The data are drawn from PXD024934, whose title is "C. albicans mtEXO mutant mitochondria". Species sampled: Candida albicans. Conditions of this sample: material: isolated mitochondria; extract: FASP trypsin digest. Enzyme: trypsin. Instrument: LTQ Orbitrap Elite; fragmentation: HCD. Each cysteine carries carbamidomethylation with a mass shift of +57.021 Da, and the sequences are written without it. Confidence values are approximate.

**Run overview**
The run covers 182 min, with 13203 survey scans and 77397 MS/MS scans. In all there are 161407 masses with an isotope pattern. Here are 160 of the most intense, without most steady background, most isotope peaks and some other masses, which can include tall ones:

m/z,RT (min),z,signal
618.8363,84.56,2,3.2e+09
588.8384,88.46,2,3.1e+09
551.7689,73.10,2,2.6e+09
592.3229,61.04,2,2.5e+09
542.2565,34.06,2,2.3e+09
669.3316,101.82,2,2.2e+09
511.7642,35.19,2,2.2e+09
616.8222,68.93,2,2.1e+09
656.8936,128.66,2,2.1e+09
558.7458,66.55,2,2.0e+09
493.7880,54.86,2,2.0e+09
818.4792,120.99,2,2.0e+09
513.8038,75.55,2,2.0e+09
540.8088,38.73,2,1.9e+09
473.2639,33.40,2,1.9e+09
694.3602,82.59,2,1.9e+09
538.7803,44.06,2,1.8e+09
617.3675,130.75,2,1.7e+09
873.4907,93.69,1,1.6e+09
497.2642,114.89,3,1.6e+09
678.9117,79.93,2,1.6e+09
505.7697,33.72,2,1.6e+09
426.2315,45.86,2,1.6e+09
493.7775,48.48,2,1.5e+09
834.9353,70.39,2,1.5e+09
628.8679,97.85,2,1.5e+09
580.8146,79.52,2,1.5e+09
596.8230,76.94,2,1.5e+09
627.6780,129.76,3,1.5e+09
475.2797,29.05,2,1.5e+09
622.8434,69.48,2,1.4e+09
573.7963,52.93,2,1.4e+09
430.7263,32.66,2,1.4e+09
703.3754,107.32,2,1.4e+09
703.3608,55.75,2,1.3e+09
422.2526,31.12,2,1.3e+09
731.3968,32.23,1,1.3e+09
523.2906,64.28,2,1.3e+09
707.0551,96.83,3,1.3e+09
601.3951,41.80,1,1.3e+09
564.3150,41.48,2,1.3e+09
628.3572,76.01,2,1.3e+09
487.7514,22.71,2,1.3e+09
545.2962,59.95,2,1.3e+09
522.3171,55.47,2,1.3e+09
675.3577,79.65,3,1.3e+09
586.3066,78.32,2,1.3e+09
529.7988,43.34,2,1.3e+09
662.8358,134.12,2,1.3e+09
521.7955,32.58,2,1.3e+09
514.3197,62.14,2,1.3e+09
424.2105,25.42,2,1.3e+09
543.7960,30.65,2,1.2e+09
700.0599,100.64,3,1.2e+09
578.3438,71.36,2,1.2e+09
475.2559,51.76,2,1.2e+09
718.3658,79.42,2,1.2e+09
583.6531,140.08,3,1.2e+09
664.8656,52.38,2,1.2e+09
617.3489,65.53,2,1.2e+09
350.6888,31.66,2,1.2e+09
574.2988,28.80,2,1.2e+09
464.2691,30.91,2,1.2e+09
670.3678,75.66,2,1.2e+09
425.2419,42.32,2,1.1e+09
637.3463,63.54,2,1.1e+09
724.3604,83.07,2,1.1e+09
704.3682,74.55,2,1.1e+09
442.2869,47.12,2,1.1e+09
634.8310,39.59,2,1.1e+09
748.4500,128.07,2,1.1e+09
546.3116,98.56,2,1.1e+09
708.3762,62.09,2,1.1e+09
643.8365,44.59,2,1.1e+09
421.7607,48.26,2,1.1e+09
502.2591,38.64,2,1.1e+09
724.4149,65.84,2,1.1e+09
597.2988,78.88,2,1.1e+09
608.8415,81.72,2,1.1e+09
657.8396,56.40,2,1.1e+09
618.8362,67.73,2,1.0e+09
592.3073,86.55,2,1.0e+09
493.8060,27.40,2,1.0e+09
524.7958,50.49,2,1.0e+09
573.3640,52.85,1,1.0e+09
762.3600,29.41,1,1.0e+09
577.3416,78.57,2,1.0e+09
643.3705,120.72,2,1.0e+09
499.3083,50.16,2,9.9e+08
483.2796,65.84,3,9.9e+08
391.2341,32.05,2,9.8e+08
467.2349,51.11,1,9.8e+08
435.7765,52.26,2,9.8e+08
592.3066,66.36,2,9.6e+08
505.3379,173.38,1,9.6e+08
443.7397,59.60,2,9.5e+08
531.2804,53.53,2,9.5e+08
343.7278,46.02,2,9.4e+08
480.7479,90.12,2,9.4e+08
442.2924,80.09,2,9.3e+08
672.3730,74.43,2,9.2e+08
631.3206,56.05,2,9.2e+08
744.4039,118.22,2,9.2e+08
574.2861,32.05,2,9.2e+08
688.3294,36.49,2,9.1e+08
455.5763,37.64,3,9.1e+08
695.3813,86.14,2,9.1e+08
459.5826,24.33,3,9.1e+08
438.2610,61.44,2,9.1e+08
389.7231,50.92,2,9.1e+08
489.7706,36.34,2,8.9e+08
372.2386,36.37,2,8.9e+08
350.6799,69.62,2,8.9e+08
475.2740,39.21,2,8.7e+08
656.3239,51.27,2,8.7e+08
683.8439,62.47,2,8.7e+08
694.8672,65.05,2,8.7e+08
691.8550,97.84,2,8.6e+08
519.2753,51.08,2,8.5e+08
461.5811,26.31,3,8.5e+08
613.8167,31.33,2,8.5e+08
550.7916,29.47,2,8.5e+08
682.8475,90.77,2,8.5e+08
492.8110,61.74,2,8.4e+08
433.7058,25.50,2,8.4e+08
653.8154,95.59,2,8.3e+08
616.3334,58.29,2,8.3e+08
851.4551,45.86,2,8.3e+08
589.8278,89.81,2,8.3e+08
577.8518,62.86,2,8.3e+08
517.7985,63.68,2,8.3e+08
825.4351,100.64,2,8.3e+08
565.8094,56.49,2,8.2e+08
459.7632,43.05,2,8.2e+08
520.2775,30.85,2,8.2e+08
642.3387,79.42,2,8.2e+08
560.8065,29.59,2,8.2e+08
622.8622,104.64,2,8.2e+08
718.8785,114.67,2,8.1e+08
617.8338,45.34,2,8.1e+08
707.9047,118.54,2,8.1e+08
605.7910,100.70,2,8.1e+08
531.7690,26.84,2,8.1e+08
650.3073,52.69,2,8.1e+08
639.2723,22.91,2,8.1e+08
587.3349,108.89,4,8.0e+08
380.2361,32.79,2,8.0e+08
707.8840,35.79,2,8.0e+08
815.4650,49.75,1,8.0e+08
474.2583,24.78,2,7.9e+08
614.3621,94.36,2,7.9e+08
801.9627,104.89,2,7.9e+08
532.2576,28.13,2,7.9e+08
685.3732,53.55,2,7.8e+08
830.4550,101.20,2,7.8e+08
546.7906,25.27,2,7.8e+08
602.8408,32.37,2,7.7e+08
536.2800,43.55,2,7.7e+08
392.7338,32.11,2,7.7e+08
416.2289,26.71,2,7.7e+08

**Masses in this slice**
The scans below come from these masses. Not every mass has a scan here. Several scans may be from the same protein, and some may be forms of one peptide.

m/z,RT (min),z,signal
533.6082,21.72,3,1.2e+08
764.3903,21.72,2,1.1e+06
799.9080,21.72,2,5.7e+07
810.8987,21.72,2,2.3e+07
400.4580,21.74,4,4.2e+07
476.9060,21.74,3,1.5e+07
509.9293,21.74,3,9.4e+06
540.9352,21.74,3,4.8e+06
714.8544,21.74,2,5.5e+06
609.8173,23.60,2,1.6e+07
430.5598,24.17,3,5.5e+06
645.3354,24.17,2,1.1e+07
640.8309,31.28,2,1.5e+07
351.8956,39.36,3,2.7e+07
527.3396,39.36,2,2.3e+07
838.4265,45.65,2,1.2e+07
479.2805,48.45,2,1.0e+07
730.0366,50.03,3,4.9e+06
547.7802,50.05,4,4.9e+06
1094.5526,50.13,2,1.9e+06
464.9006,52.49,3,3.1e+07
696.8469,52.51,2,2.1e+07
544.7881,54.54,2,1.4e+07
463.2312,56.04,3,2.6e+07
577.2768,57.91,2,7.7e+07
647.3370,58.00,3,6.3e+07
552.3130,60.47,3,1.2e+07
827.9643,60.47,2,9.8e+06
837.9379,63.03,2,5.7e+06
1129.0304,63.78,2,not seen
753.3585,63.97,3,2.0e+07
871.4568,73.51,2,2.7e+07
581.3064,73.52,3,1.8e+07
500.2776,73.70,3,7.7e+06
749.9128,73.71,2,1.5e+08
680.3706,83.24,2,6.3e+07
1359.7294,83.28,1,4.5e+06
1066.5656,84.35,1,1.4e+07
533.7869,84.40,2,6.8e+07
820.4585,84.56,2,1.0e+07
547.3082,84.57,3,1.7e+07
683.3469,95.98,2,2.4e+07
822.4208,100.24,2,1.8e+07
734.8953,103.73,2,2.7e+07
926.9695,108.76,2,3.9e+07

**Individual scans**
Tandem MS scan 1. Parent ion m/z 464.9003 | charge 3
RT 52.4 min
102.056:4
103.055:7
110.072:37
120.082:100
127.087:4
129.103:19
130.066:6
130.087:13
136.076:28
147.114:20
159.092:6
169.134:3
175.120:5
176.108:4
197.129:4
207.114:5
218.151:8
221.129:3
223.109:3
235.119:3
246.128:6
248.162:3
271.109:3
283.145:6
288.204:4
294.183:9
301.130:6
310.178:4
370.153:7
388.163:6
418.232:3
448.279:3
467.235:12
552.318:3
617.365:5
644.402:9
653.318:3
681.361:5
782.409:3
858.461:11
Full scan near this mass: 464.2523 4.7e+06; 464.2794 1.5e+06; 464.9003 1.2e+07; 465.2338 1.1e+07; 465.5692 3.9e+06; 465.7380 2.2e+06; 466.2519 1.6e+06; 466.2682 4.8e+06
Assignments: imm. E (102.056), imm. H (110.072), imm. F (120.082), y1-H2O (129.103), y1-NH3 (130.087), imm. Y (136.076), y1 (147.114), a2 (207.114), y2 (218.151), int. HP (235.119), int. YH (301.130), int. SYH-H2O (370.153), int. SYH (388.163), y4 (418.232), y8 (858.461)
Best match: FSYHPTLEAEAK (90%)

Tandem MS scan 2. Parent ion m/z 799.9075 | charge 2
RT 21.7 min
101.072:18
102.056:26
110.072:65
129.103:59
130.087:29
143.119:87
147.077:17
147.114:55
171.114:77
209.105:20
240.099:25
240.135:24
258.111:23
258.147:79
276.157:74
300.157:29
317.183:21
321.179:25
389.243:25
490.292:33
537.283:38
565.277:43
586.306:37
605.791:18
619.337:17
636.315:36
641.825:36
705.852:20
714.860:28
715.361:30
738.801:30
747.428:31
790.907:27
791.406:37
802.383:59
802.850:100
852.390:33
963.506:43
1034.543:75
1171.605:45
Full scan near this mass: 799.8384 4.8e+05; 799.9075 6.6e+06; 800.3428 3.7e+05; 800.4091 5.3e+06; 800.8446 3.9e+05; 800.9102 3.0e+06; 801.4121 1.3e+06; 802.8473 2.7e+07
Assignments: imm. Q (101.072), imm. E (102.056), imm. H (110.072), y1-H2O (129.103), y1-NH3 (130.087), a2 (143.119), y1 (147.114), b2 (171.114), int. HA (209.105), int. EQ-H2O (240.099), int. EQ (258.111), y2-H2O (258.147), y2 (276.157), b3 (300.157), y3 (389.243), y4 (490.292), a5 (537.283), b5 (565.277), y10 2+ (586.306), b11 2+ (605.791), y5 (619.337), b6 (636.315), y11-NH3 2+ (641.825), y12-H2O 2+ (705.852), y12 2+ (714.860), y12 2+ isotope (715.361), y6 (747.428), precursor-H2O 2+ (790.907), precursor-H2O 2+ isotope (791.406), b8 (852.390), y8 (963.506), y9 (1034.543), y10 (1171.605)
Best match: AVEQHATDKETIEK (99%)

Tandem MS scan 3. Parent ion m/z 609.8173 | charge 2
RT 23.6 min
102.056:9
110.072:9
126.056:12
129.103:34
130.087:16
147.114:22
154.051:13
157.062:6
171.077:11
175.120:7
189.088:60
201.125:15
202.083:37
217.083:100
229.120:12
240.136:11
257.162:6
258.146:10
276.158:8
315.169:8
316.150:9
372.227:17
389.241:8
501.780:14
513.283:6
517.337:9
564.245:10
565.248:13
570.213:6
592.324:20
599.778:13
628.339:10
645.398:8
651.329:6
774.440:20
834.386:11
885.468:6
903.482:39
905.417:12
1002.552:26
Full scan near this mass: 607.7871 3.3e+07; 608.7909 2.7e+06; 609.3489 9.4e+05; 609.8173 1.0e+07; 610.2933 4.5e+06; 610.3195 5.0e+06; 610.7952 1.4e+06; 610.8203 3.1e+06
Assignments: imm. E (102.056), y1-H2O (129.103), y1-NH3 (130.087), y1 (147.114), a2 (189.088), int. EV-CO (201.125), b2 (217.083), int. EV (229.120), int. QK (257.162), y2-H2O (258.146), y2 (276.158), b3 (316.150), y3 (389.241), y8 2+ (501.780), y4 (517.337), y5 (645.398), y6 (774.440), y7-H2O (885.468), y7 (903.482), y8 (1002.552)
Best match: SEVEEQKLEK (99%)

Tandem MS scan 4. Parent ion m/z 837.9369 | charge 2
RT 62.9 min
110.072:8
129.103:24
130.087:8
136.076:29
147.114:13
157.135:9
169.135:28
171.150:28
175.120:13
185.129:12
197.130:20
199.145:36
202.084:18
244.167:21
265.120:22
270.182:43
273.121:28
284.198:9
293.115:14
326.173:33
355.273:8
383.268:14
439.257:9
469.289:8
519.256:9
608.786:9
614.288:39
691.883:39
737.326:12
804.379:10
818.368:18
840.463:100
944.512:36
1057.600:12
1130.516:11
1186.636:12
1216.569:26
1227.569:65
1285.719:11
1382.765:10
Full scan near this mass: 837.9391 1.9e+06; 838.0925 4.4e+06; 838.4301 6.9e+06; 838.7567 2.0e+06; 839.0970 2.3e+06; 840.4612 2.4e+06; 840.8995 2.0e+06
Assignments: y1-H2O (129.103), y1-NH3 (130.087), imm. Y (136.076), y1 (147.114), a2 (265.120), b2 (293.115), int. EPV (326.173), int. PVEL (439.257), y12 2+ (691.883), y8 (944.512), y9 (1057.600), y10 (1186.636), y11 (1285.719), y12 (1382.765)
Best match: YEPVELPNKETLDK (90%)

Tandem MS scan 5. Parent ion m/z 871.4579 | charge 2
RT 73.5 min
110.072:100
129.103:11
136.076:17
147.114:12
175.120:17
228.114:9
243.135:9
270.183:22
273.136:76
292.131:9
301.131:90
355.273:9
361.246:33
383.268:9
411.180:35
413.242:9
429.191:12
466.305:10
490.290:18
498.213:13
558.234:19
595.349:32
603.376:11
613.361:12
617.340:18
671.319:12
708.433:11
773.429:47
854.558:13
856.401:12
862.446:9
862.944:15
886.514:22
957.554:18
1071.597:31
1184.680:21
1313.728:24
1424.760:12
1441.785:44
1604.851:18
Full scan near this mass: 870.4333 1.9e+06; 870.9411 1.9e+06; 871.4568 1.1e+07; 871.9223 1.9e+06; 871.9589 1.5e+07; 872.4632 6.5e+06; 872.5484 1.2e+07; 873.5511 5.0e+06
Assignments: imm. H (110.072), imm. Y (136.076), y1 (175.120), int. EL (243.135), int. IGV (270.183), a2 (273.136), int. YQ (292.131), b2 (301.131), b3-H2O (411.180), b3 (429.191), b4 (558.234), y6 (617.340), b5 (671.319), y8 (773.429), b7 (856.401), precursor-H2O 2+ (862.446), precursor-NH3 2+ (862.944), y9 (886.514), y10 (957.554), y11 (1071.597), y12 (1184.680), y13 (1313.728), y14-NH3 (1424.760), y14 (1441.785), y15 (1604.851)
Best match: HYQELNAIGVGSIANR (99%)

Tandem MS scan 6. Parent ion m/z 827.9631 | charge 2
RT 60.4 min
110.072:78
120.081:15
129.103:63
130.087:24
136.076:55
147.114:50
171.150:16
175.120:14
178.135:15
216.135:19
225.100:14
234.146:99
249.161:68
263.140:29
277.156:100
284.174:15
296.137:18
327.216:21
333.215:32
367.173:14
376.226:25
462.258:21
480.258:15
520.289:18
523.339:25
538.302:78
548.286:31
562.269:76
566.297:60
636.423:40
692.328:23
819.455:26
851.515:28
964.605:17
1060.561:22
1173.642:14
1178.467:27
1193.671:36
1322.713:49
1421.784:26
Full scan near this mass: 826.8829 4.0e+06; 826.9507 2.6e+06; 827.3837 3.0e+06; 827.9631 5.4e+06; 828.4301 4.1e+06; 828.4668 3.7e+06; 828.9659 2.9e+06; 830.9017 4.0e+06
Assignments: y1-H2O (129.103), y1-NH3 (130.087), y1 (147.114), y2-H2O (216.135), y2 (234.146), b3 (327.216), y3 (333.215), y4 (462.258), b5 (523.339), b6 (636.423), precursor-NH3 2+ (819.455), b8 (851.515), b9 (964.605), b11 (1193.671), b12 (1322.713), b13 (1421.784)
Best match: RVAPVITNINDEVSK (99%)

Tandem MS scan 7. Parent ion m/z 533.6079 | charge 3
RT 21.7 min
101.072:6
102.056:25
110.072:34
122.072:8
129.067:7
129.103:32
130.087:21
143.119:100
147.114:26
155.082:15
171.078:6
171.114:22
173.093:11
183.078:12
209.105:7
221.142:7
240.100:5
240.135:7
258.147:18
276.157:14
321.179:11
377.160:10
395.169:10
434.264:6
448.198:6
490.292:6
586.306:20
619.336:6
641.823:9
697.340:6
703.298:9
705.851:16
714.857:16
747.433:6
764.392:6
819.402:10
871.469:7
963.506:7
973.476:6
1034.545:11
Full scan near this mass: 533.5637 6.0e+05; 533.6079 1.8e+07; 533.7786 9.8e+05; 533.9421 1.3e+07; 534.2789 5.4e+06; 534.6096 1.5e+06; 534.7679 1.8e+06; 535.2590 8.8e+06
The same neutral mass as scan 2, in a different charge state and at about the same time. The peaks in common include that scan's y2, y4, y5, y6, y8, y9, y10 2+ and y12 2+.
Assignments: imm. Q (101.072), imm. E (102.056), imm. H (110.072), y1-H2O (129.103), y1-NH3 (130.087), a2 (143.119), y1 (147.114), int. AT-H2O (155.082), b2 (171.114), int. AT (173.093), int. HA (209.105), y2-H2O (258.147), y2 (276.157), int. EQH-H2O (377.160), int. EQH (395.169), y4 (490.292), y10 2+ (586.306), y5 (619.336), y11-NH3 2+ (641.823), y12-H2O 2+ (705.851), y12 2+ (714.857), y6 (747.433), y13 2+ (764.392), y8 (963.506), y9 (1034.545)
Best match: AVEQHATDKETIEK (99%)

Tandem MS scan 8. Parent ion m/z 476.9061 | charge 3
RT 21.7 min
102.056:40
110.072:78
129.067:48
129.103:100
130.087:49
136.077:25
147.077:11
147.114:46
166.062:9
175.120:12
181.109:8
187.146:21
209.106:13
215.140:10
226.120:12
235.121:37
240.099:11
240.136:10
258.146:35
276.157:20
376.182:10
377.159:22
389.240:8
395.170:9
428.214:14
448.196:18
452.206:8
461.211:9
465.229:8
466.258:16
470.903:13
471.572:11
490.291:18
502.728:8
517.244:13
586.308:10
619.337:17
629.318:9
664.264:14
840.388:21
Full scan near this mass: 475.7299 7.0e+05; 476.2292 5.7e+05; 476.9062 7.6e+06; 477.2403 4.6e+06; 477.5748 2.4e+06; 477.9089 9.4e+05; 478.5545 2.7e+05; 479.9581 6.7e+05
Relative to scan 2, this peptide measures about 170.10 Da lighter. The two peak together, so the shorter may have broken off the longer in the ion source. Recurring here: scan 2's y1, y2, y3, y4, y5 and y10 2+. Moved by the same mass: scan 2's b5 to 395.170 (b3 here).
Assignments: a1 (102.056), imm. H (110.072), y1-H2O (129.103), y1-NH3 (130.087), y1 (147.114), int. HA-CO (181.109), int. TI-CO (187.146), int. HA (209.106), int. TI (215.140), b2-H2O (240.099), y2-H2O (258.146), y2 (276.157), b3-H2O (377.159), y3 (389.240), b3 (395.170), b4-H2O (448.196), b8-H2O 2+ (461.211), precursor-H2O 3+ (470.903), y4 (490.291), y10 2+ (586.308), y5 (619.337)
Best match: EQHATDKETIEK (99%)

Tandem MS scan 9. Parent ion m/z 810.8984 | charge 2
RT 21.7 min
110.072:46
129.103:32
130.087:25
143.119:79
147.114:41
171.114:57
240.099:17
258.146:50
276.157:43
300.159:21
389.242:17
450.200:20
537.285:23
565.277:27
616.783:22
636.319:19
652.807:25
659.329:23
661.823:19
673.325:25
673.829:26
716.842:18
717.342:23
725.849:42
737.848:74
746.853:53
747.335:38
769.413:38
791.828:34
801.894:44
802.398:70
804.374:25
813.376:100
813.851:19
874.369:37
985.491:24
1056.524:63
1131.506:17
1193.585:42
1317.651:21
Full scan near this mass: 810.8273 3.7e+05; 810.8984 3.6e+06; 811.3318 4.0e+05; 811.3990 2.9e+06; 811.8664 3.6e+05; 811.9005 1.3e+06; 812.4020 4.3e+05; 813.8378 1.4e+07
Relative to scan 7, this peptide measures about 21.98 Da heavier. The peaks in common include scan 7's b2, y1 and y2. Moved by the same mass, divided by the ion's charge: that scan's y6 to 769.413, y8 to 985.491, y9 to 1056.524, y12 2+ to 725.849.
Assignments: imm. H (110.072), y1-H2O (129.103), y1-NH3 (130.087), a2 (143.119), y1 (147.114), b2 (171.114), y2-H2O (258.146), y2 (276.157), b3 (300.159), y3 (389.242), a5 (537.285), b5 (565.277), b11 2+ (616.783), b6 (636.319), y11-NH3 2+ (652.807), b12 2+ (673.325), b12 2+ isotope (673.829), y12-H2O 2+ (716.842), y12-H2O 2+ isotope (717.342), y12 2+ (725.849), b13 2+ (737.848), y6 (769.413), precursor-H2O 2+ (801.894), precursor-H2O 2+ isotope (802.398), y8 (985.491), y9 (1056.524), b10 (1131.506), y10 (1193.585)
Best match: AVEQHATDKETIEK with a sodium ion in place of a proton (+21.982 Da) (unlocalised) (90%)

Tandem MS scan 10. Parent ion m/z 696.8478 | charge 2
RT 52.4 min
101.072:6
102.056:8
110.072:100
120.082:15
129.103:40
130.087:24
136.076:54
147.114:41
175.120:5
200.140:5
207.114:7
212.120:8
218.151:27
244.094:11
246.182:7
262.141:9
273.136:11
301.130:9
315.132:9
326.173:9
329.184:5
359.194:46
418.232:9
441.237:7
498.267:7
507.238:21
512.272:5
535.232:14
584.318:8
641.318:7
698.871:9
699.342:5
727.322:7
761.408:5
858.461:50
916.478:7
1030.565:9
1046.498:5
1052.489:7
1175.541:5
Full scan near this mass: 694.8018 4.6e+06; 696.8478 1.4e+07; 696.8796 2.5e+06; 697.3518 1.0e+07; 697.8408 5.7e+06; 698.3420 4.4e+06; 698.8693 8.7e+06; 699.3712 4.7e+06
Same neutral mass as scan 1, at another charge and at about the same time. The peaks in common include scan 1's y1, y2, y4 and y8.
Assignments: imm. E (102.056), imm. H (110.072), imm. F (120.082), y1-H2O (129.103), y1-NH3 (130.087), imm. Y (136.076), y1 (147.114), y2-H2O (200.140), a2 (207.114), y2 (218.151), int. YH-CO (273.136), int. YH (301.130), y3-H2O (329.184), y4 (418.232), int. PTLE (441.237), y9 2+ (498.267), a4 (507.238), int. PTLEA (512.272), b4 (535.232), int. PTLEAE (641.318), y7 (761.408), y8 (858.461), b9 (1046.498), b10 (1175.541)
Best match: FSYHPTLEAEAK (99%)

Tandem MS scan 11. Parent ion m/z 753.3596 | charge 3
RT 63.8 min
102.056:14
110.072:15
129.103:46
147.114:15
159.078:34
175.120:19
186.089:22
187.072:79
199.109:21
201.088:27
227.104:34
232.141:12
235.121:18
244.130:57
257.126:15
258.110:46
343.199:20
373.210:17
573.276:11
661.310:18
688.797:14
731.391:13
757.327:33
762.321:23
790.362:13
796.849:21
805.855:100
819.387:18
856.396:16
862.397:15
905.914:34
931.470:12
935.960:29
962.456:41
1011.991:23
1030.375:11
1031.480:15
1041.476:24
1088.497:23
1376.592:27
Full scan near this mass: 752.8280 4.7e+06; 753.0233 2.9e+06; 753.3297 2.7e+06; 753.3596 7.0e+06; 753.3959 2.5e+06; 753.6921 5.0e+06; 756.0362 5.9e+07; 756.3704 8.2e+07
Assignments: imm. E (102.056), y1-H2O (129.103), y1 (147.114), a2 (159.078), b2 (187.072), b3 (258.110), y7 (790.362), y17 2+ (935.960)
Best match: DAAEPEIQDGEALKGDDNIEK via the M+1 peak (90%)

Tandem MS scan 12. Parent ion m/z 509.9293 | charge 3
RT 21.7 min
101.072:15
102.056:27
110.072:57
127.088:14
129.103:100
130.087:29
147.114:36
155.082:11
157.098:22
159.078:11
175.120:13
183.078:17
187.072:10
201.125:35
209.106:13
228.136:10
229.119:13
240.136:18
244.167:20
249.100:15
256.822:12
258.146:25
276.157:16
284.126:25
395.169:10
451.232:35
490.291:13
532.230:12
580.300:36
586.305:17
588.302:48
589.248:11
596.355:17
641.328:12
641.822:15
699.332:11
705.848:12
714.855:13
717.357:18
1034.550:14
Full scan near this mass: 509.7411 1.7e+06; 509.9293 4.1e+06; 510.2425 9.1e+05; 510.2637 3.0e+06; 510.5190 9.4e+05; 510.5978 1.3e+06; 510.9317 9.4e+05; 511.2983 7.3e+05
Against scan 2, this peptide measures about 71.03 Da lighter. The two peak together, so the shorter may have broken off the longer in the ion source. Recurring here: scan 2's y1, y2, y4, y9, y10 2+ and y12 2+. Shifted by that mass: that scan's b3 to 229.119 (b2 here).
Assignments: imm. Q (101.072), imm. E (102.056), imm. H (110.072), y1-H2O (129.103), y1-NH3 (130.087), y1 (147.114), a2 (201.125), b2 (229.119), y2-H2O (258.146), y2 (276.157), int. EQH (395.169), y4 (490.291), y10 2+ (586.305), y11-H2O 2+ (641.328), y11-NH3 2+ (641.822), y12-H2O 2+ (705.848), y12 2+ (714.855), y9 (1034.550)
Best match: VEQHATDKETIEK (99%)

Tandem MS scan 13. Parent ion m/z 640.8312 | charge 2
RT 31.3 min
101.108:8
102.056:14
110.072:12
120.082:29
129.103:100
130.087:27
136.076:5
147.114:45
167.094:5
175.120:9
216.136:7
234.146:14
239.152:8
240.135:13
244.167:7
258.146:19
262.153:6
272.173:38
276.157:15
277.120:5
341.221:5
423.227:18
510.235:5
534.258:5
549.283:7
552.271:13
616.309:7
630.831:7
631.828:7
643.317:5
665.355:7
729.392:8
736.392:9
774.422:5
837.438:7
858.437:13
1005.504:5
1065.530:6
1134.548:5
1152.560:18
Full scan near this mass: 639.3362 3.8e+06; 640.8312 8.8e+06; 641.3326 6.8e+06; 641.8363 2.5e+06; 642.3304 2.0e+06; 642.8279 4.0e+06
Assignments: a1 (101.108), imm. E (102.056), imm. F (120.082), y1-H2O (129.103), y1-NH3 (130.087), y1 (147.114), b2 (216.136), y2-H2O (258.146), y2 (276.157), int. EF (277.120), y3 (423.227), y4-H2O (534.258), y4 (552.271), b6 (616.309), precursor-H2O 2+ (631.828), y5 (665.355), b7 (729.392), y6 (736.392), y7 (837.438), b8 (858.437), b9 (1005.504), y9 (1065.530), b10 (1134.548), y10 (1152.560)
Best match: KSNNTAIEFEK (99%)

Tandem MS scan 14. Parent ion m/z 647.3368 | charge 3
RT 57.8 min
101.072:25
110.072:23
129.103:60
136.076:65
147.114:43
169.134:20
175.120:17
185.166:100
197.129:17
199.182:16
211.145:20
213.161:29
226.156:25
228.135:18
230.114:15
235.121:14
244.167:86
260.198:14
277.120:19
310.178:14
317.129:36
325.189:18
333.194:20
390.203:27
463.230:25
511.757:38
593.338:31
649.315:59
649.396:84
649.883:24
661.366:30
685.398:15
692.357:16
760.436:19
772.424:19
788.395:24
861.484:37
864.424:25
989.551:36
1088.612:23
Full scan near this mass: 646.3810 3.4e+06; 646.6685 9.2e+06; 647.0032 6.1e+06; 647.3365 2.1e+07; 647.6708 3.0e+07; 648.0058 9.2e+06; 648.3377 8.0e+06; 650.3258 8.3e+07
Assignments: imm. Q (101.072), y1-H2O (129.103), y1 (147.114), a2 (185.166), b2 (213.161), y2-H2O (226.156), y2 (244.167), y12 2+ (692.357), y15 2+ (864.424)
Best match: LVTDQPKDEEIEVAEPK (90%)

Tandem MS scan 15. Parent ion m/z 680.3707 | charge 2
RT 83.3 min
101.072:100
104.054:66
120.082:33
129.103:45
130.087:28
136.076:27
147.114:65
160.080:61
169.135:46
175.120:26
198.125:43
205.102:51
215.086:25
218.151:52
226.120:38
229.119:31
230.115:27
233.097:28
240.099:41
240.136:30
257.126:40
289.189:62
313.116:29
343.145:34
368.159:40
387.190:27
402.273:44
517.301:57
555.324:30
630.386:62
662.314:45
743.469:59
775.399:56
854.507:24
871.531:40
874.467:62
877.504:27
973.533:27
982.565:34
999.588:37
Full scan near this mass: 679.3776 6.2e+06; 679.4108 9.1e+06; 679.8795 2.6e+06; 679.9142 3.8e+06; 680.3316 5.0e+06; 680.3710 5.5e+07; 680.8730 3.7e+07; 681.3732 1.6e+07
Assignments: imm. Q (101.072), imm. M (104.054), y1-H2O (129.103), y1-NH3 (130.087), y1 (147.114), a2 (205.102), b2-H2O (215.086), y2 (218.151), int. LD (229.119), int. TQ (230.115), b2 (233.097), int. QQ (257.126), y3 (289.189), b3-H2O (343.145), y4 (402.273), y5 (517.301), y10-H2O 2+ (555.324), y6 (630.386), y7 (743.469), y8-NH3 (854.507), y8 (871.531), y9-NH3 (982.565), y9 (999.588)
Best match: MTQQQLLDIAAK (99%)

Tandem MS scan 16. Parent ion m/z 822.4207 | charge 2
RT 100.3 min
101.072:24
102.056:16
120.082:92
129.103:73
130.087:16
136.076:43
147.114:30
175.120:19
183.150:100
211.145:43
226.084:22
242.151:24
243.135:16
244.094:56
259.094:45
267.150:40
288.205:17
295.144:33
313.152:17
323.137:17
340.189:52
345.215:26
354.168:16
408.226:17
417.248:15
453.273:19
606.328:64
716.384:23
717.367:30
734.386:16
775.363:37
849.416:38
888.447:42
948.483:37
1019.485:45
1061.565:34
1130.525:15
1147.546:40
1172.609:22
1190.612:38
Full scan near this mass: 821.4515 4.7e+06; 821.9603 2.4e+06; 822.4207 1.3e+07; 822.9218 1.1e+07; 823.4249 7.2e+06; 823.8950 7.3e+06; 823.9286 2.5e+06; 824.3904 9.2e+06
Assignments: imm. Q (101.072), a1 (102.056), imm. F (120.082), y1-H2O (129.103), y1-NH3 (130.087), y1 (147.114), int. PI-CO (183.150), int. PI (211.145), b2-H2O (226.084), int. IE (243.135), b2 (244.094), a3 (313.152), b3-H2O (323.137), int. PIE (340.189), int. PIEL (453.273), y5 (606.328), y6-NH3 (717.367), y6 (734.386), y7 (849.416), y8 (948.483), y9 (1061.565), y10-H2O (1172.609), y10 (1190.612)
Best match: ENPIELVDQPSQFK (99%)

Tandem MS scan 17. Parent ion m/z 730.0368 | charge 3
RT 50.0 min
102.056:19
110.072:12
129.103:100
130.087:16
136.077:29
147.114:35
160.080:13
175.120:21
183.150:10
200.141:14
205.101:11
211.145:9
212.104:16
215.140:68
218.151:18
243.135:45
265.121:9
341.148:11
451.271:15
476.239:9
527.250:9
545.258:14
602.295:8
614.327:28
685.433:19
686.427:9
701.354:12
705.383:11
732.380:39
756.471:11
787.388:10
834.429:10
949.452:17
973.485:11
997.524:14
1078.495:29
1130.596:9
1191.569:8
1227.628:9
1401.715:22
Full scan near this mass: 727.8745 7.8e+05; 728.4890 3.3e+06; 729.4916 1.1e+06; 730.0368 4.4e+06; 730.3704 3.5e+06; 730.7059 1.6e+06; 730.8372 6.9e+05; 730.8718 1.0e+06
Assignments: imm. E (102.056), y1-H2O (129.103), y1-NH3 (130.087), y1 (147.114), int. PL-CO (183.150), y2-H2O (200.141), int. PL (211.145), a2 (215.140), y2 (218.151), b2 (243.135), y4 (476.239), y12 2+ (701.354), y6 (705.383), b7 (787.388), y7 (834.429), y8 (949.452), y17 2+ (973.485), b9 (997.524), y9 (1078.495), y10 (1191.569), y12 (1401.715)
Best match: LETDAKEPLIEDETKEEAK (99%)

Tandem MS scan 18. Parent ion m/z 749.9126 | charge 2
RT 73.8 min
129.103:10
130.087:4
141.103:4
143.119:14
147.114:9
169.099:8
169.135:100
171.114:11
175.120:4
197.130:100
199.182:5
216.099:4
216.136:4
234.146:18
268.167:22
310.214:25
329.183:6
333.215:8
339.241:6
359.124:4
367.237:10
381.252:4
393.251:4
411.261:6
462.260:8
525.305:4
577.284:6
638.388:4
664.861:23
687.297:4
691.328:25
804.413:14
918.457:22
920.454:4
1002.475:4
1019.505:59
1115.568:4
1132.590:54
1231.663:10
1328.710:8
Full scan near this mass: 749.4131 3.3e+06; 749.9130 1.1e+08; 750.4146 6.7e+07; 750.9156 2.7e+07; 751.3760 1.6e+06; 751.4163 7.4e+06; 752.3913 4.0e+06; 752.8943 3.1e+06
Compared with scan 6, the neutral mass is about 156.10 Da lighter. Recurring here: scan 6's y1, y2, y3 and y4. Shifted by that mass: scan 6's b3 to 171.114 (b2 here), b5 to 367.237 (b4 here).
Assignments: y1-H2O (129.103), y1-NH3 (130.087), int. AP-CO (141.103), a2 (143.119), y1 (147.114), int. AP (169.099), int. PV-CO (169.135), b2 (171.114), int. PV (197.130), int. TN (216.099), y2-H2O (216.136), y2 (234.146), b3 (268.167), int. PVI (310.214), int. ITN (329.183), y3 (333.215), a4 (339.241), int. NDE (359.124), b4 (367.237), int. APVI (381.252), int. PVIT (411.261), y4 (462.260), int. PVITN (525.305), y5 (577.284), int. PVITNI (638.388), y12 2+ (664.861), y6 (691.328), y7 (804.413), y8 (918.457), y9-NH3 (1002.475), y9 (1019.505), y10-NH3 (1115.568), y10 (1132.590), y11 (1231.663), y12 (1328.710)
Best match: VAPVITNINDEVSK (99%)

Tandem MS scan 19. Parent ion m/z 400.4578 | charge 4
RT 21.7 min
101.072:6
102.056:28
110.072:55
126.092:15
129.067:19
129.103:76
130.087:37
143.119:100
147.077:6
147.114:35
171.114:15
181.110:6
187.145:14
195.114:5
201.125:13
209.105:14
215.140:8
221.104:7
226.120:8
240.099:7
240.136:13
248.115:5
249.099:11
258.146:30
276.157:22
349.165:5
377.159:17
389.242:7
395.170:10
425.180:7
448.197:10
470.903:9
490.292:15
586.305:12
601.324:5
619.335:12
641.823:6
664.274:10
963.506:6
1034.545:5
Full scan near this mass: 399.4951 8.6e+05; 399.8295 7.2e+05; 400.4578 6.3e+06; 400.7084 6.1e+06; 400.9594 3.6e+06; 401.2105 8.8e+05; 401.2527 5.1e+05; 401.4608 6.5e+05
The same neutral mass as scan 7, in a different charge state and at about the same time. The peaks in common include scan 7's b2, y1, y2, y4, y5, y8, y9 and y10 2+.
Assignments: imm. Q (101.072), imm. E (102.056), imm. H (110.072), y1-H2O (129.103), y1-NH3 (130.087), a2 (143.119), y1 (147.114), b2 (171.114), int. HA-CO (181.110), int. TI-CO (187.145), int. HA (209.105), int. TI (215.140), y2-H2O (258.146), y2 (276.157), int. EQH-H2O (377.159), y3 (389.242), int. EQH (395.170), int. HATD (425.180), y4 (490.292), y10 2+ (586.305), y5-H2O (601.324), y5 (619.335), y11-NH3 2+ (641.823), y8 (963.506), y9 (1034.545)
Best match: AVEQHATDKETIEK (99%)

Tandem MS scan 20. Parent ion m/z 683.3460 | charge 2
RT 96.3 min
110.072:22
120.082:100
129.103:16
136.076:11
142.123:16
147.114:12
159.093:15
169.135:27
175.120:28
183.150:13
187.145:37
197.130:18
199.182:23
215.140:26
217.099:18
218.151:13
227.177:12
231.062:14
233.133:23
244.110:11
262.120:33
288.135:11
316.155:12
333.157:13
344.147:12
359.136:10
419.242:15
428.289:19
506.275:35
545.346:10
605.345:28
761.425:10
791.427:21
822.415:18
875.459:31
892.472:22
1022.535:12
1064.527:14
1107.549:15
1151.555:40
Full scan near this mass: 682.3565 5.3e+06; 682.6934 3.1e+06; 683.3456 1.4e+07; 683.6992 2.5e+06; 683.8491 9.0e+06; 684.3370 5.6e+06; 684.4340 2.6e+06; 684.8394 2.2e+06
Assignments: imm. F (120.082), imm. W (159.093), y1 (175.120), a2 (187.145), b2-H2O (197.130), b2 (215.140), int. TW (288.135), y3 (419.242), y4 (506.275), y5 (605.345), y6 (791.427), y7 (892.472), y9 (1064.527), y10 (1151.555)
Best match: LTSGDTWVSPFR (99%)

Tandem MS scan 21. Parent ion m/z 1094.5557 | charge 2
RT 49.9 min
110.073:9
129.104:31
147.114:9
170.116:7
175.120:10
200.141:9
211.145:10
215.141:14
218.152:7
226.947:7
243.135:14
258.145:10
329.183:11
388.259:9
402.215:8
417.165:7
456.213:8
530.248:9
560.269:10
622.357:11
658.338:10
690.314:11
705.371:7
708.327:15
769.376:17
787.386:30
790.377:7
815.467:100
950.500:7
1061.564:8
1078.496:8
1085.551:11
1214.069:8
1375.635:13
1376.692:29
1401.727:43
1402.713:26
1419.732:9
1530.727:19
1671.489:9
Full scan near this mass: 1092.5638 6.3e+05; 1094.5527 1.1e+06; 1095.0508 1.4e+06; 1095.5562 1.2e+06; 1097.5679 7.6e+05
The same neutral mass as scan 17, in a different charge state and at about the same time. Shared peaks include scan 17's b2, b7, y1, y2, y6, y9 and y12.
Assignments: y1-H2O (129.104), y1 (147.114), y2-H2O (200.141), a2 (215.141), y2 (218.152), b2 (243.135), y3-H2O (329.183), int. ETDA (417.165), b5 (530.248), b6 (658.338), y6 (705.371), b7-H2O (769.376), b7 (787.386), y9 (1078.496), precursor-H2O 2+ (1085.551), y12 (1401.727), y13 (1530.727)
Best match: LETDAKEPLIEDETKEEAK (90%)

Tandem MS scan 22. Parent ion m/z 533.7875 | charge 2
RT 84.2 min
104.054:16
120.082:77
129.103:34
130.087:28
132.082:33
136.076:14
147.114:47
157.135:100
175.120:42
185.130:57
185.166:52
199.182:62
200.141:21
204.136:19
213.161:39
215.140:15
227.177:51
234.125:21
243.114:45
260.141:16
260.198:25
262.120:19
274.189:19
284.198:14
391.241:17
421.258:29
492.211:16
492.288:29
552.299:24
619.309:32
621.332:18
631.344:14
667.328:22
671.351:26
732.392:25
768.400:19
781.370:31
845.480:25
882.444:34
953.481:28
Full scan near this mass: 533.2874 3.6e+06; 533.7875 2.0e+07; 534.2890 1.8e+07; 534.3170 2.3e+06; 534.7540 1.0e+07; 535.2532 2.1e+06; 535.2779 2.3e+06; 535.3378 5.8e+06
Assignments: imm. M (104.054), imm. F (120.082), y1-H2O (129.103), y1-NH3 (130.087), y1 (147.114), a2 (157.135), b2 (185.130), y2 (260.198), y3 (391.241), int. NFET (492.211), y4 (492.288), y5 (621.332), y6 (768.400), y7 (882.444), y8 (953.481)
Best match: LANFETMIK (99%)

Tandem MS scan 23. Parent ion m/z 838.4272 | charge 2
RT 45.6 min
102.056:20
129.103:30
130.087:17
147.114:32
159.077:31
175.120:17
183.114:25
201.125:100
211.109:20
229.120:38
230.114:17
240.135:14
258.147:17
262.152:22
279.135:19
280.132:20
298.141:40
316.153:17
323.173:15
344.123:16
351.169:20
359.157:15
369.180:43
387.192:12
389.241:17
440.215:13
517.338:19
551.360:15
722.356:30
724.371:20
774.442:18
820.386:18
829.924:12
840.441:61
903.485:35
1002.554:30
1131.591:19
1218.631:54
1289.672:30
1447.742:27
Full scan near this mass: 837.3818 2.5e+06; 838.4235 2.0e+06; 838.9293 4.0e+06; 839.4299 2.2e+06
Relative to scan 3, the neutral mass is about 457.22 Da heavier. Recurring here: scan 3's y1, y3, y4, y6, y7 and y8.
Assignments: a1 (102.056), y1-H2O (129.103), y1-NH3 (130.087), y1 (147.114), int. SA (159.077), a2 (201.125), b2-H2O (211.109), b2 (229.120), int. SAA (230.114), y2-H2O (258.147), b3-H2O (298.141), b3 (316.153), int. AASE (359.157), b4-H2O (369.180), b4 (387.192), y3 (389.241), b5-H2O (440.215), y4 (517.338), y13 2+ (724.371), y6 (774.442), precursor-NH3 2+ (829.924), y7 (903.485), y8 (1002.554), y9 (1131.591), y10 (1218.631), y11 (1289.672), y13 (1447.742)
Best match: EVSAASEVEEQKLEK (99%)

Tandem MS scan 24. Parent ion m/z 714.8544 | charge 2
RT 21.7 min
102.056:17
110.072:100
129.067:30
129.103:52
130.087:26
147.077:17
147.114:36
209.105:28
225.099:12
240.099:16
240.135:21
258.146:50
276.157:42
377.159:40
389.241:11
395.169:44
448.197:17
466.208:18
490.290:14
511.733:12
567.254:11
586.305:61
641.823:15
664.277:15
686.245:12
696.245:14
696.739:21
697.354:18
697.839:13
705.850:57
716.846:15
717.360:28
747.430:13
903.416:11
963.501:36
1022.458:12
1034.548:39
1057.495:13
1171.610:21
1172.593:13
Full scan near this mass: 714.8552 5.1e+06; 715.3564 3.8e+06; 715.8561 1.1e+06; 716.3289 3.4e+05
Same neutral mass as scan 8, in a different charge state and at about the same time. Shared peaks include that scan's b3, y1, y2, y3, y4 and y10 2+.
Assignments: a1 (102.056), imm. H (110.072), y1-H2O (129.103), y1-NH3 (130.087), y1 (147.114), int. HA (209.105), b2-H2O (240.099), y2-H2O (258.146), y2 (276.157), b3-H2O (377.159), y3 (389.241), b3 (395.169), b4-H2O (448.197), b4 (466.208), y4 (490.290), b9-H2O 2+ (511.733), b5 (567.254), y10 2+ (586.305), y11-NH3 2+ (641.823), b6-H2O (664.277), precursor-H2O 2+ (705.850), y6 (747.430), y8 (963.501), b9-H2O (1022.458), y9 (1034.548), y10 (1171.610)
Best match: EQHATDKETIEK (99%)

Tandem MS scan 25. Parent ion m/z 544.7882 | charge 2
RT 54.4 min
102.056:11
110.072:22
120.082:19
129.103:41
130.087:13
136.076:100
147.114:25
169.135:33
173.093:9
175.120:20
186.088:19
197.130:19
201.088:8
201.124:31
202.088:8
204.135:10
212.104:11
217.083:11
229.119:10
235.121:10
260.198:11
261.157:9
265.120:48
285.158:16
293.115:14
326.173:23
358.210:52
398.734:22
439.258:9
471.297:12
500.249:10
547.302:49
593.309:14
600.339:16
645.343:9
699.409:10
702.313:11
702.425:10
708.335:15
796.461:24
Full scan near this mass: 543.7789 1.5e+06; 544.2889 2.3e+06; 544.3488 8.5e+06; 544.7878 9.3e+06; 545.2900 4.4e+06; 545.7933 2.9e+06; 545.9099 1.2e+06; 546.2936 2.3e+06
Relative to scan 4, the neutral mass is about 586.30 Da lighter. Recurring here: that scan's b2 and y1. Shifted by that mass: scan 4's y8 to 358.210 (y3 here), y9 to 471.297 (y4 here), y10 to 600.339 (y5 here), y11 to 699.409 (y6 here), y12 to 796.461 (y7 here).
Assignments: imm. E (102.056), y1-H2O (129.103), y1-NH3 (130.087), imm. Y (136.076), y1 (147.114), int. PV-CO (169.135), int. PV (197.130), int. VE-CO (201.124), int. PN (212.104), int. VE (229.119), y2 (261.157), a2 (265.120), b2 (293.115), int. EPV (326.173), y3 (358.210), y7 2+ (398.734), int. PVEL (439.258), y4 (471.297), y5 (600.339), y6 (699.409), y7 (796.461)
Best match: YEPVELPNK (99%)

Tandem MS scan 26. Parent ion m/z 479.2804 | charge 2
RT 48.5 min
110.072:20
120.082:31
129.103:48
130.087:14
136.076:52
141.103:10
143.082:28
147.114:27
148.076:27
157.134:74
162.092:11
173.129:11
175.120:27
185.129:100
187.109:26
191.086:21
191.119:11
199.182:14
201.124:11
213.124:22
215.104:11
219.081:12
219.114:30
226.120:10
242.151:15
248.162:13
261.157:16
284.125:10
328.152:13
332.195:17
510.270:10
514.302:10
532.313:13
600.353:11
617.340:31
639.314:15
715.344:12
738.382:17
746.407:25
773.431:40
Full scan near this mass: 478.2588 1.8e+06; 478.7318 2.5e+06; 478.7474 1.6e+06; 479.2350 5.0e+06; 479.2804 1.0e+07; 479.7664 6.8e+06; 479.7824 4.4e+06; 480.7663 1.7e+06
Against scan 5, the neutral mass is about 784.36 Da lighter. Recurring here: scan 5's y1, y6 and y8.
Assignments: a2 (157.134), y1 (175.120), b2 (185.129), b3 (242.151), y6 (617.340), y8 (773.431)
Best match: AIGVGSIANR (60%)

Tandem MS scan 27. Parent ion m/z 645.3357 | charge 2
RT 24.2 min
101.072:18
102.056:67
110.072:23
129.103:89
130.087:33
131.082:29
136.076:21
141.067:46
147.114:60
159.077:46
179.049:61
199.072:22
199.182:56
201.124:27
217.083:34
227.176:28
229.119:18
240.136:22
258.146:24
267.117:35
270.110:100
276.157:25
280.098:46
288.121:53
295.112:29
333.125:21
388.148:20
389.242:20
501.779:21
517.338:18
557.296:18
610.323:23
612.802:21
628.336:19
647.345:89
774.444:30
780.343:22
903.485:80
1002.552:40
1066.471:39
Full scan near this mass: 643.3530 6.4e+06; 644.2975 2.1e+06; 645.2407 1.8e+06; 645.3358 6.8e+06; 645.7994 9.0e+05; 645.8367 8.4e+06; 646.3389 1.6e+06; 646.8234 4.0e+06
Relative to scan 3, the neutral mass is about 71.04 Da heavier. Recurring here: scan 3's y1, y2, y3, y4, y6, y7, y8 and y8 2+. Shifted by that mass: that scan's b2 to 288.121 (b3 here).
Assignments: imm. Q (101.072), imm. E (102.056), y1-H2O (129.103), y1-NH3 (130.087), a2 (131.082), b2-H2O (141.067), y1 (147.114), b2 (159.077), int. SE-H2O (199.072), int. EV-CO (201.124), int. SE (217.083), int. EV (229.119), y2-H2O (258.146), b3-H2O (270.110), y2 (276.157), b3 (288.121), y3 (389.242), y8 2+ (501.779), y4 (517.338), y9-H2O 2+ (557.296), y6 (774.444), y7 (903.485), y8 (1002.552)
Best match: ASEVEEQKLEK (99%)

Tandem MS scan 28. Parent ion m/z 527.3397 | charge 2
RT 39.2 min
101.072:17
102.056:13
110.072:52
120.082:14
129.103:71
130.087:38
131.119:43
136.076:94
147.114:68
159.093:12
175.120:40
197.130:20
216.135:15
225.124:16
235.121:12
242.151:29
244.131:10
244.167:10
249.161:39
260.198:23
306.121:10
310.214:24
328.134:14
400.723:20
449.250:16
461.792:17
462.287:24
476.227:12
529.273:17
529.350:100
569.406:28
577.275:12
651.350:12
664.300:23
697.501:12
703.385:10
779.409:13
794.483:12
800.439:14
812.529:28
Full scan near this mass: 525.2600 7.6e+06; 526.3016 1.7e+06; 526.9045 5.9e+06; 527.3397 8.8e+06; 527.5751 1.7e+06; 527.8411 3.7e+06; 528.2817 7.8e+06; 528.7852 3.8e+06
Assignments: imm. Q (101.072), y1-H2O (129.103), y1-NH3 (130.087), y1 (147.114), b2-NH3 (225.124), b2 (242.151), y2 (260.198), int. PVL (310.214), y8-H2O 2+ (461.792), y8-NH3 2+ (462.287), y5 (569.406), y6 (697.501), b7 (794.483), y7 (812.529)
Best match: LQDKPVLLK (99%)

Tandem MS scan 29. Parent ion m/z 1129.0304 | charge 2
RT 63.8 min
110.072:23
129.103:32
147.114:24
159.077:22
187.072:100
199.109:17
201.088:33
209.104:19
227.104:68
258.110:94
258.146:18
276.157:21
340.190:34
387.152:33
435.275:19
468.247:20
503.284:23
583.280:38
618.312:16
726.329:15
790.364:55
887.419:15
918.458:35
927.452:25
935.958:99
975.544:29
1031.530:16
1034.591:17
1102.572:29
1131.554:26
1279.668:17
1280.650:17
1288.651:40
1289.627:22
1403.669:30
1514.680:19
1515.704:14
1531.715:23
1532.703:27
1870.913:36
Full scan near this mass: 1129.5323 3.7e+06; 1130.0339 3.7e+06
Assignments: y1-H2O (129.103), y1 (147.114), a2 (159.077), b2 (187.072), int. EP-CO (199.109), int. AE (201.088), int. EP (227.104), b3 (258.110), y2-H2O (258.146), y2 (276.157), int. PEI (340.190), b4 (387.152), int. PEIQ (468.247), y4 (503.284), y5 (618.312), b7 (726.329), y7 (790.364), y8 (918.458), y17-NH3 2+ (927.452), y17 2+ (935.958), y9 (1031.530), y10 (1102.572), y12 (1288.651), y13 (1403.669), y14 (1531.715), y17 (1870.913)
Best match: DAAEPEIQDGEALKGDDNIEK (99%)

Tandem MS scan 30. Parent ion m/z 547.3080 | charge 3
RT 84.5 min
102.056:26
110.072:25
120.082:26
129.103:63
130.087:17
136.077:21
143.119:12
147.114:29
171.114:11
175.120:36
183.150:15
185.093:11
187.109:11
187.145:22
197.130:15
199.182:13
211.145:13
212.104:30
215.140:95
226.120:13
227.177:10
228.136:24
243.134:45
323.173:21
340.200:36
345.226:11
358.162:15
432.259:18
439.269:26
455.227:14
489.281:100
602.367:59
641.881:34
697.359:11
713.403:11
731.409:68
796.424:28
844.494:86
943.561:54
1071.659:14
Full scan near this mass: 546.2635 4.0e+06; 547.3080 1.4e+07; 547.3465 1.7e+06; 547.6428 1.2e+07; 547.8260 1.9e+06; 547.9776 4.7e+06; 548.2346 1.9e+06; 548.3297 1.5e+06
Assignments: imm. E (102.056), int. LG-CO (143.119), int. LG (171.114), y1 (175.120), int. PN (212.104), a2 (215.140), b2 (243.134), int. PNK (340.200), y3 (345.226), b3 (358.162), y4 (432.259), int. PNKV (439.269), int. DPNK (455.227), y5 (489.281), y6 (602.367), y12 2+ (641.881), b6 (697.359), y7-H2O (713.403), y7 (731.409), b7 (796.424), y8 (844.494), y9 (943.561), y10 (1071.659)
Best match: IEDPNKVIELGSGLR (99%)

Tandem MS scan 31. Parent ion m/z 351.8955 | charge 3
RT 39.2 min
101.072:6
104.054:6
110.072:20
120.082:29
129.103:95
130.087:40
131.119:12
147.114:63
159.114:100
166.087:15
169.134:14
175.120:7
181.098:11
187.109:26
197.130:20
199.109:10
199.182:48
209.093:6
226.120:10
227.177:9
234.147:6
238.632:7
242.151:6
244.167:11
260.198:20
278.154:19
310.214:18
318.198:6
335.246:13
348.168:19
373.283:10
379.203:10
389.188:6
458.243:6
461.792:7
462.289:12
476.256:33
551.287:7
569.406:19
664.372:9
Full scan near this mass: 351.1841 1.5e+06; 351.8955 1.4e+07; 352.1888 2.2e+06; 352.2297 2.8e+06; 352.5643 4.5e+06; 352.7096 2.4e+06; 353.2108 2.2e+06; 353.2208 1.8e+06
The same neutral mass as scan 28, in a different charge state and at about the same time. Shared peaks include scan 28's b2, y1, y2 and y5.
Assignments: imm. Q (101.072), y1-H2O (129.103), y1-NH3 (130.087), y1 (147.114), b2 (242.151), y2 (260.198), int. PVL (310.214), y3 (373.283), y8-H2O 2+ (461.792), y8-NH3 2+ (462.289), y5 (569.406), b6-NH3 (664.372)
Best match: LQDKPVLLK (99%)

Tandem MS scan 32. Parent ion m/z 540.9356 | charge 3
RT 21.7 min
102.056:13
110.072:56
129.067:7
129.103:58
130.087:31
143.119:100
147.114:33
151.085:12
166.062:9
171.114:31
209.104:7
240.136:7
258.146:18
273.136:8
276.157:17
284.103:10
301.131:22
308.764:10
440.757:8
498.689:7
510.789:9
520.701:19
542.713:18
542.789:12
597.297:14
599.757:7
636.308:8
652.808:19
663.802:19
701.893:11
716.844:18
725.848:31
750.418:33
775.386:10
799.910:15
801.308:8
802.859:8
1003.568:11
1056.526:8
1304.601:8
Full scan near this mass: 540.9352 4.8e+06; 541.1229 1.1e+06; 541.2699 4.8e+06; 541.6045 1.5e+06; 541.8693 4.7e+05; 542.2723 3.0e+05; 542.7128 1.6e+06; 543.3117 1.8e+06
Same neutral mass as scan 9, in a different charge state and at about the same time. The peaks in common include that scan's b2, y1, y2, y9 and y12 2+.
Assignments: imm. E (102.056), imm. H (110.072), y1-H2O (129.103), y1-NH3 (130.087), a2 (143.119), y1 (147.114), b2 (171.114), int. HA (209.104), y2-H2O (258.146), y2 (276.157), y10 2+ (597.297), y11-NH3 2+ (652.808), y12-H2O 2+ (716.844), y12 2+ (725.848), y13 2+ (775.386), y9 (1056.526)
Best match: AVEQHATDKETIEK with a sodium ion in place of a proton (+21.982 Da) (unlocalised) (90%)

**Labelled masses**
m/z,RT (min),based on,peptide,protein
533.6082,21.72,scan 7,AVEQHATDKETIEK,KER1
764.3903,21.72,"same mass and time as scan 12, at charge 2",VEQHATDKETIEK,KER1
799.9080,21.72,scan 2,AVEQHATDKETIEK,KER1
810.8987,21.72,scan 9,AVEQHATDKETIEK with a sodium ion in place of a proton (+21.982 Da); the site is not settled,KER1
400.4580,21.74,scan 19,AVEQHATDKETIEK,KER1
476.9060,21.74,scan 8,EQHATDKETIEK,KER1
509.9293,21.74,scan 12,VEQHATDKETIEK,KER1
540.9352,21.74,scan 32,AVEQHATDKETIEK with a sodium ion in place of a proton (+21.982 Da) (unlocalised),KER1
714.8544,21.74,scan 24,EQHATDKETIEK,KER1
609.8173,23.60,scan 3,SEVEEQKLEK,KER1
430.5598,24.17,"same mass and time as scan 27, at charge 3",ASEVEEQKLEK,KER1
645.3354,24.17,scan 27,ASEVEEQKLEK,KER1
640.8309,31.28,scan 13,KSNNTAIEFEK,KER1
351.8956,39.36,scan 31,LQDKPVLLK,KER1
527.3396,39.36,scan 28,LQDKPVLLK,KER1
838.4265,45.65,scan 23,EVSAASEVEEQKLEK,KER1
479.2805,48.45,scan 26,AIGVGSIANR (uncertain),"KER1, if the peptide is right"
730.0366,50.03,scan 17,LETDAKEPLIEDETKEEAK,KER1
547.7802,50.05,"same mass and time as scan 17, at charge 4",LETDAKEPLIEDETKEEAK,KER1
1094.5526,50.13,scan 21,LETDAKEPLIEDETKEEAK,KER1
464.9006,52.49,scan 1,FSYHPTLEAEAK,KER1
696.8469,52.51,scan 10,FSYHPTLEAEAK,KER1
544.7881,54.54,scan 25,YEPVELPNK,KER1
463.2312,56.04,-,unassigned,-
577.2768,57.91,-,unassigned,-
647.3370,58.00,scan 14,LVTDQPKDEEIEVAEPK,KER1
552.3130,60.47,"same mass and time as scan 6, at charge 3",RVAPVITNINDEVSK,KER1
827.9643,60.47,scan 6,RVAPVITNINDEVSK,KER1
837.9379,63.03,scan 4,YEPVELPNKETLDK,KER1
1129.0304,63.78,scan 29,DAAEPEIQDGEALKGDDNIEK,KER1
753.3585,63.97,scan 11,DAAEPEIQDGEALKGDDNIEK via the M+1 peak,KER1
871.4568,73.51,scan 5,HYQELNAIGVGSIANR,KER1
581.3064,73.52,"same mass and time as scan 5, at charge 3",HYQELNAIGVGSIANR,KER1
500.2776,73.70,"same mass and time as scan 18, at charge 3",VAPVITNINDEVSK,KER1
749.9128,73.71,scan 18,VAPVITNINDEVSK,KER1
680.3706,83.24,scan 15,MTQQQLLDIAAK,KER1
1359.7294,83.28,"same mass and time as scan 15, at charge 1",MTQQQLLDIAAK,KER1
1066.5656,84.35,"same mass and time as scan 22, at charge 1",LANFETMIK,KER1
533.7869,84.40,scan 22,LANFETMIK,KER1
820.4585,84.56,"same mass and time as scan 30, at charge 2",IEDPNKVIELGSGLR,KER1
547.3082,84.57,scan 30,IEDPNKVIELGSGLR,KER1
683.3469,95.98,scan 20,LTSGDTWVSPFR,KER1
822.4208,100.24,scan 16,ENPIELVDQPSQFK,KER1
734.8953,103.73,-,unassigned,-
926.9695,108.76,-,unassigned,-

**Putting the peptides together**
- Scans 1, 2, 3, 4, 5, 6, 7, 8, 9, 10, 11, 12, 13, 14, 15, 16, 17, 18, 19, 20, 21, 22, 23, 24, 25, 27, 28, 29, 30, 31 and 32: 22 peptides of Slk19p (KER1, Q5ADT0). These scans cover residues 22-33, 66-77, 119-137, 174-226, 230-324, 374-393 and 413-426 of its 1197 residues. Scan 26 may belong here too.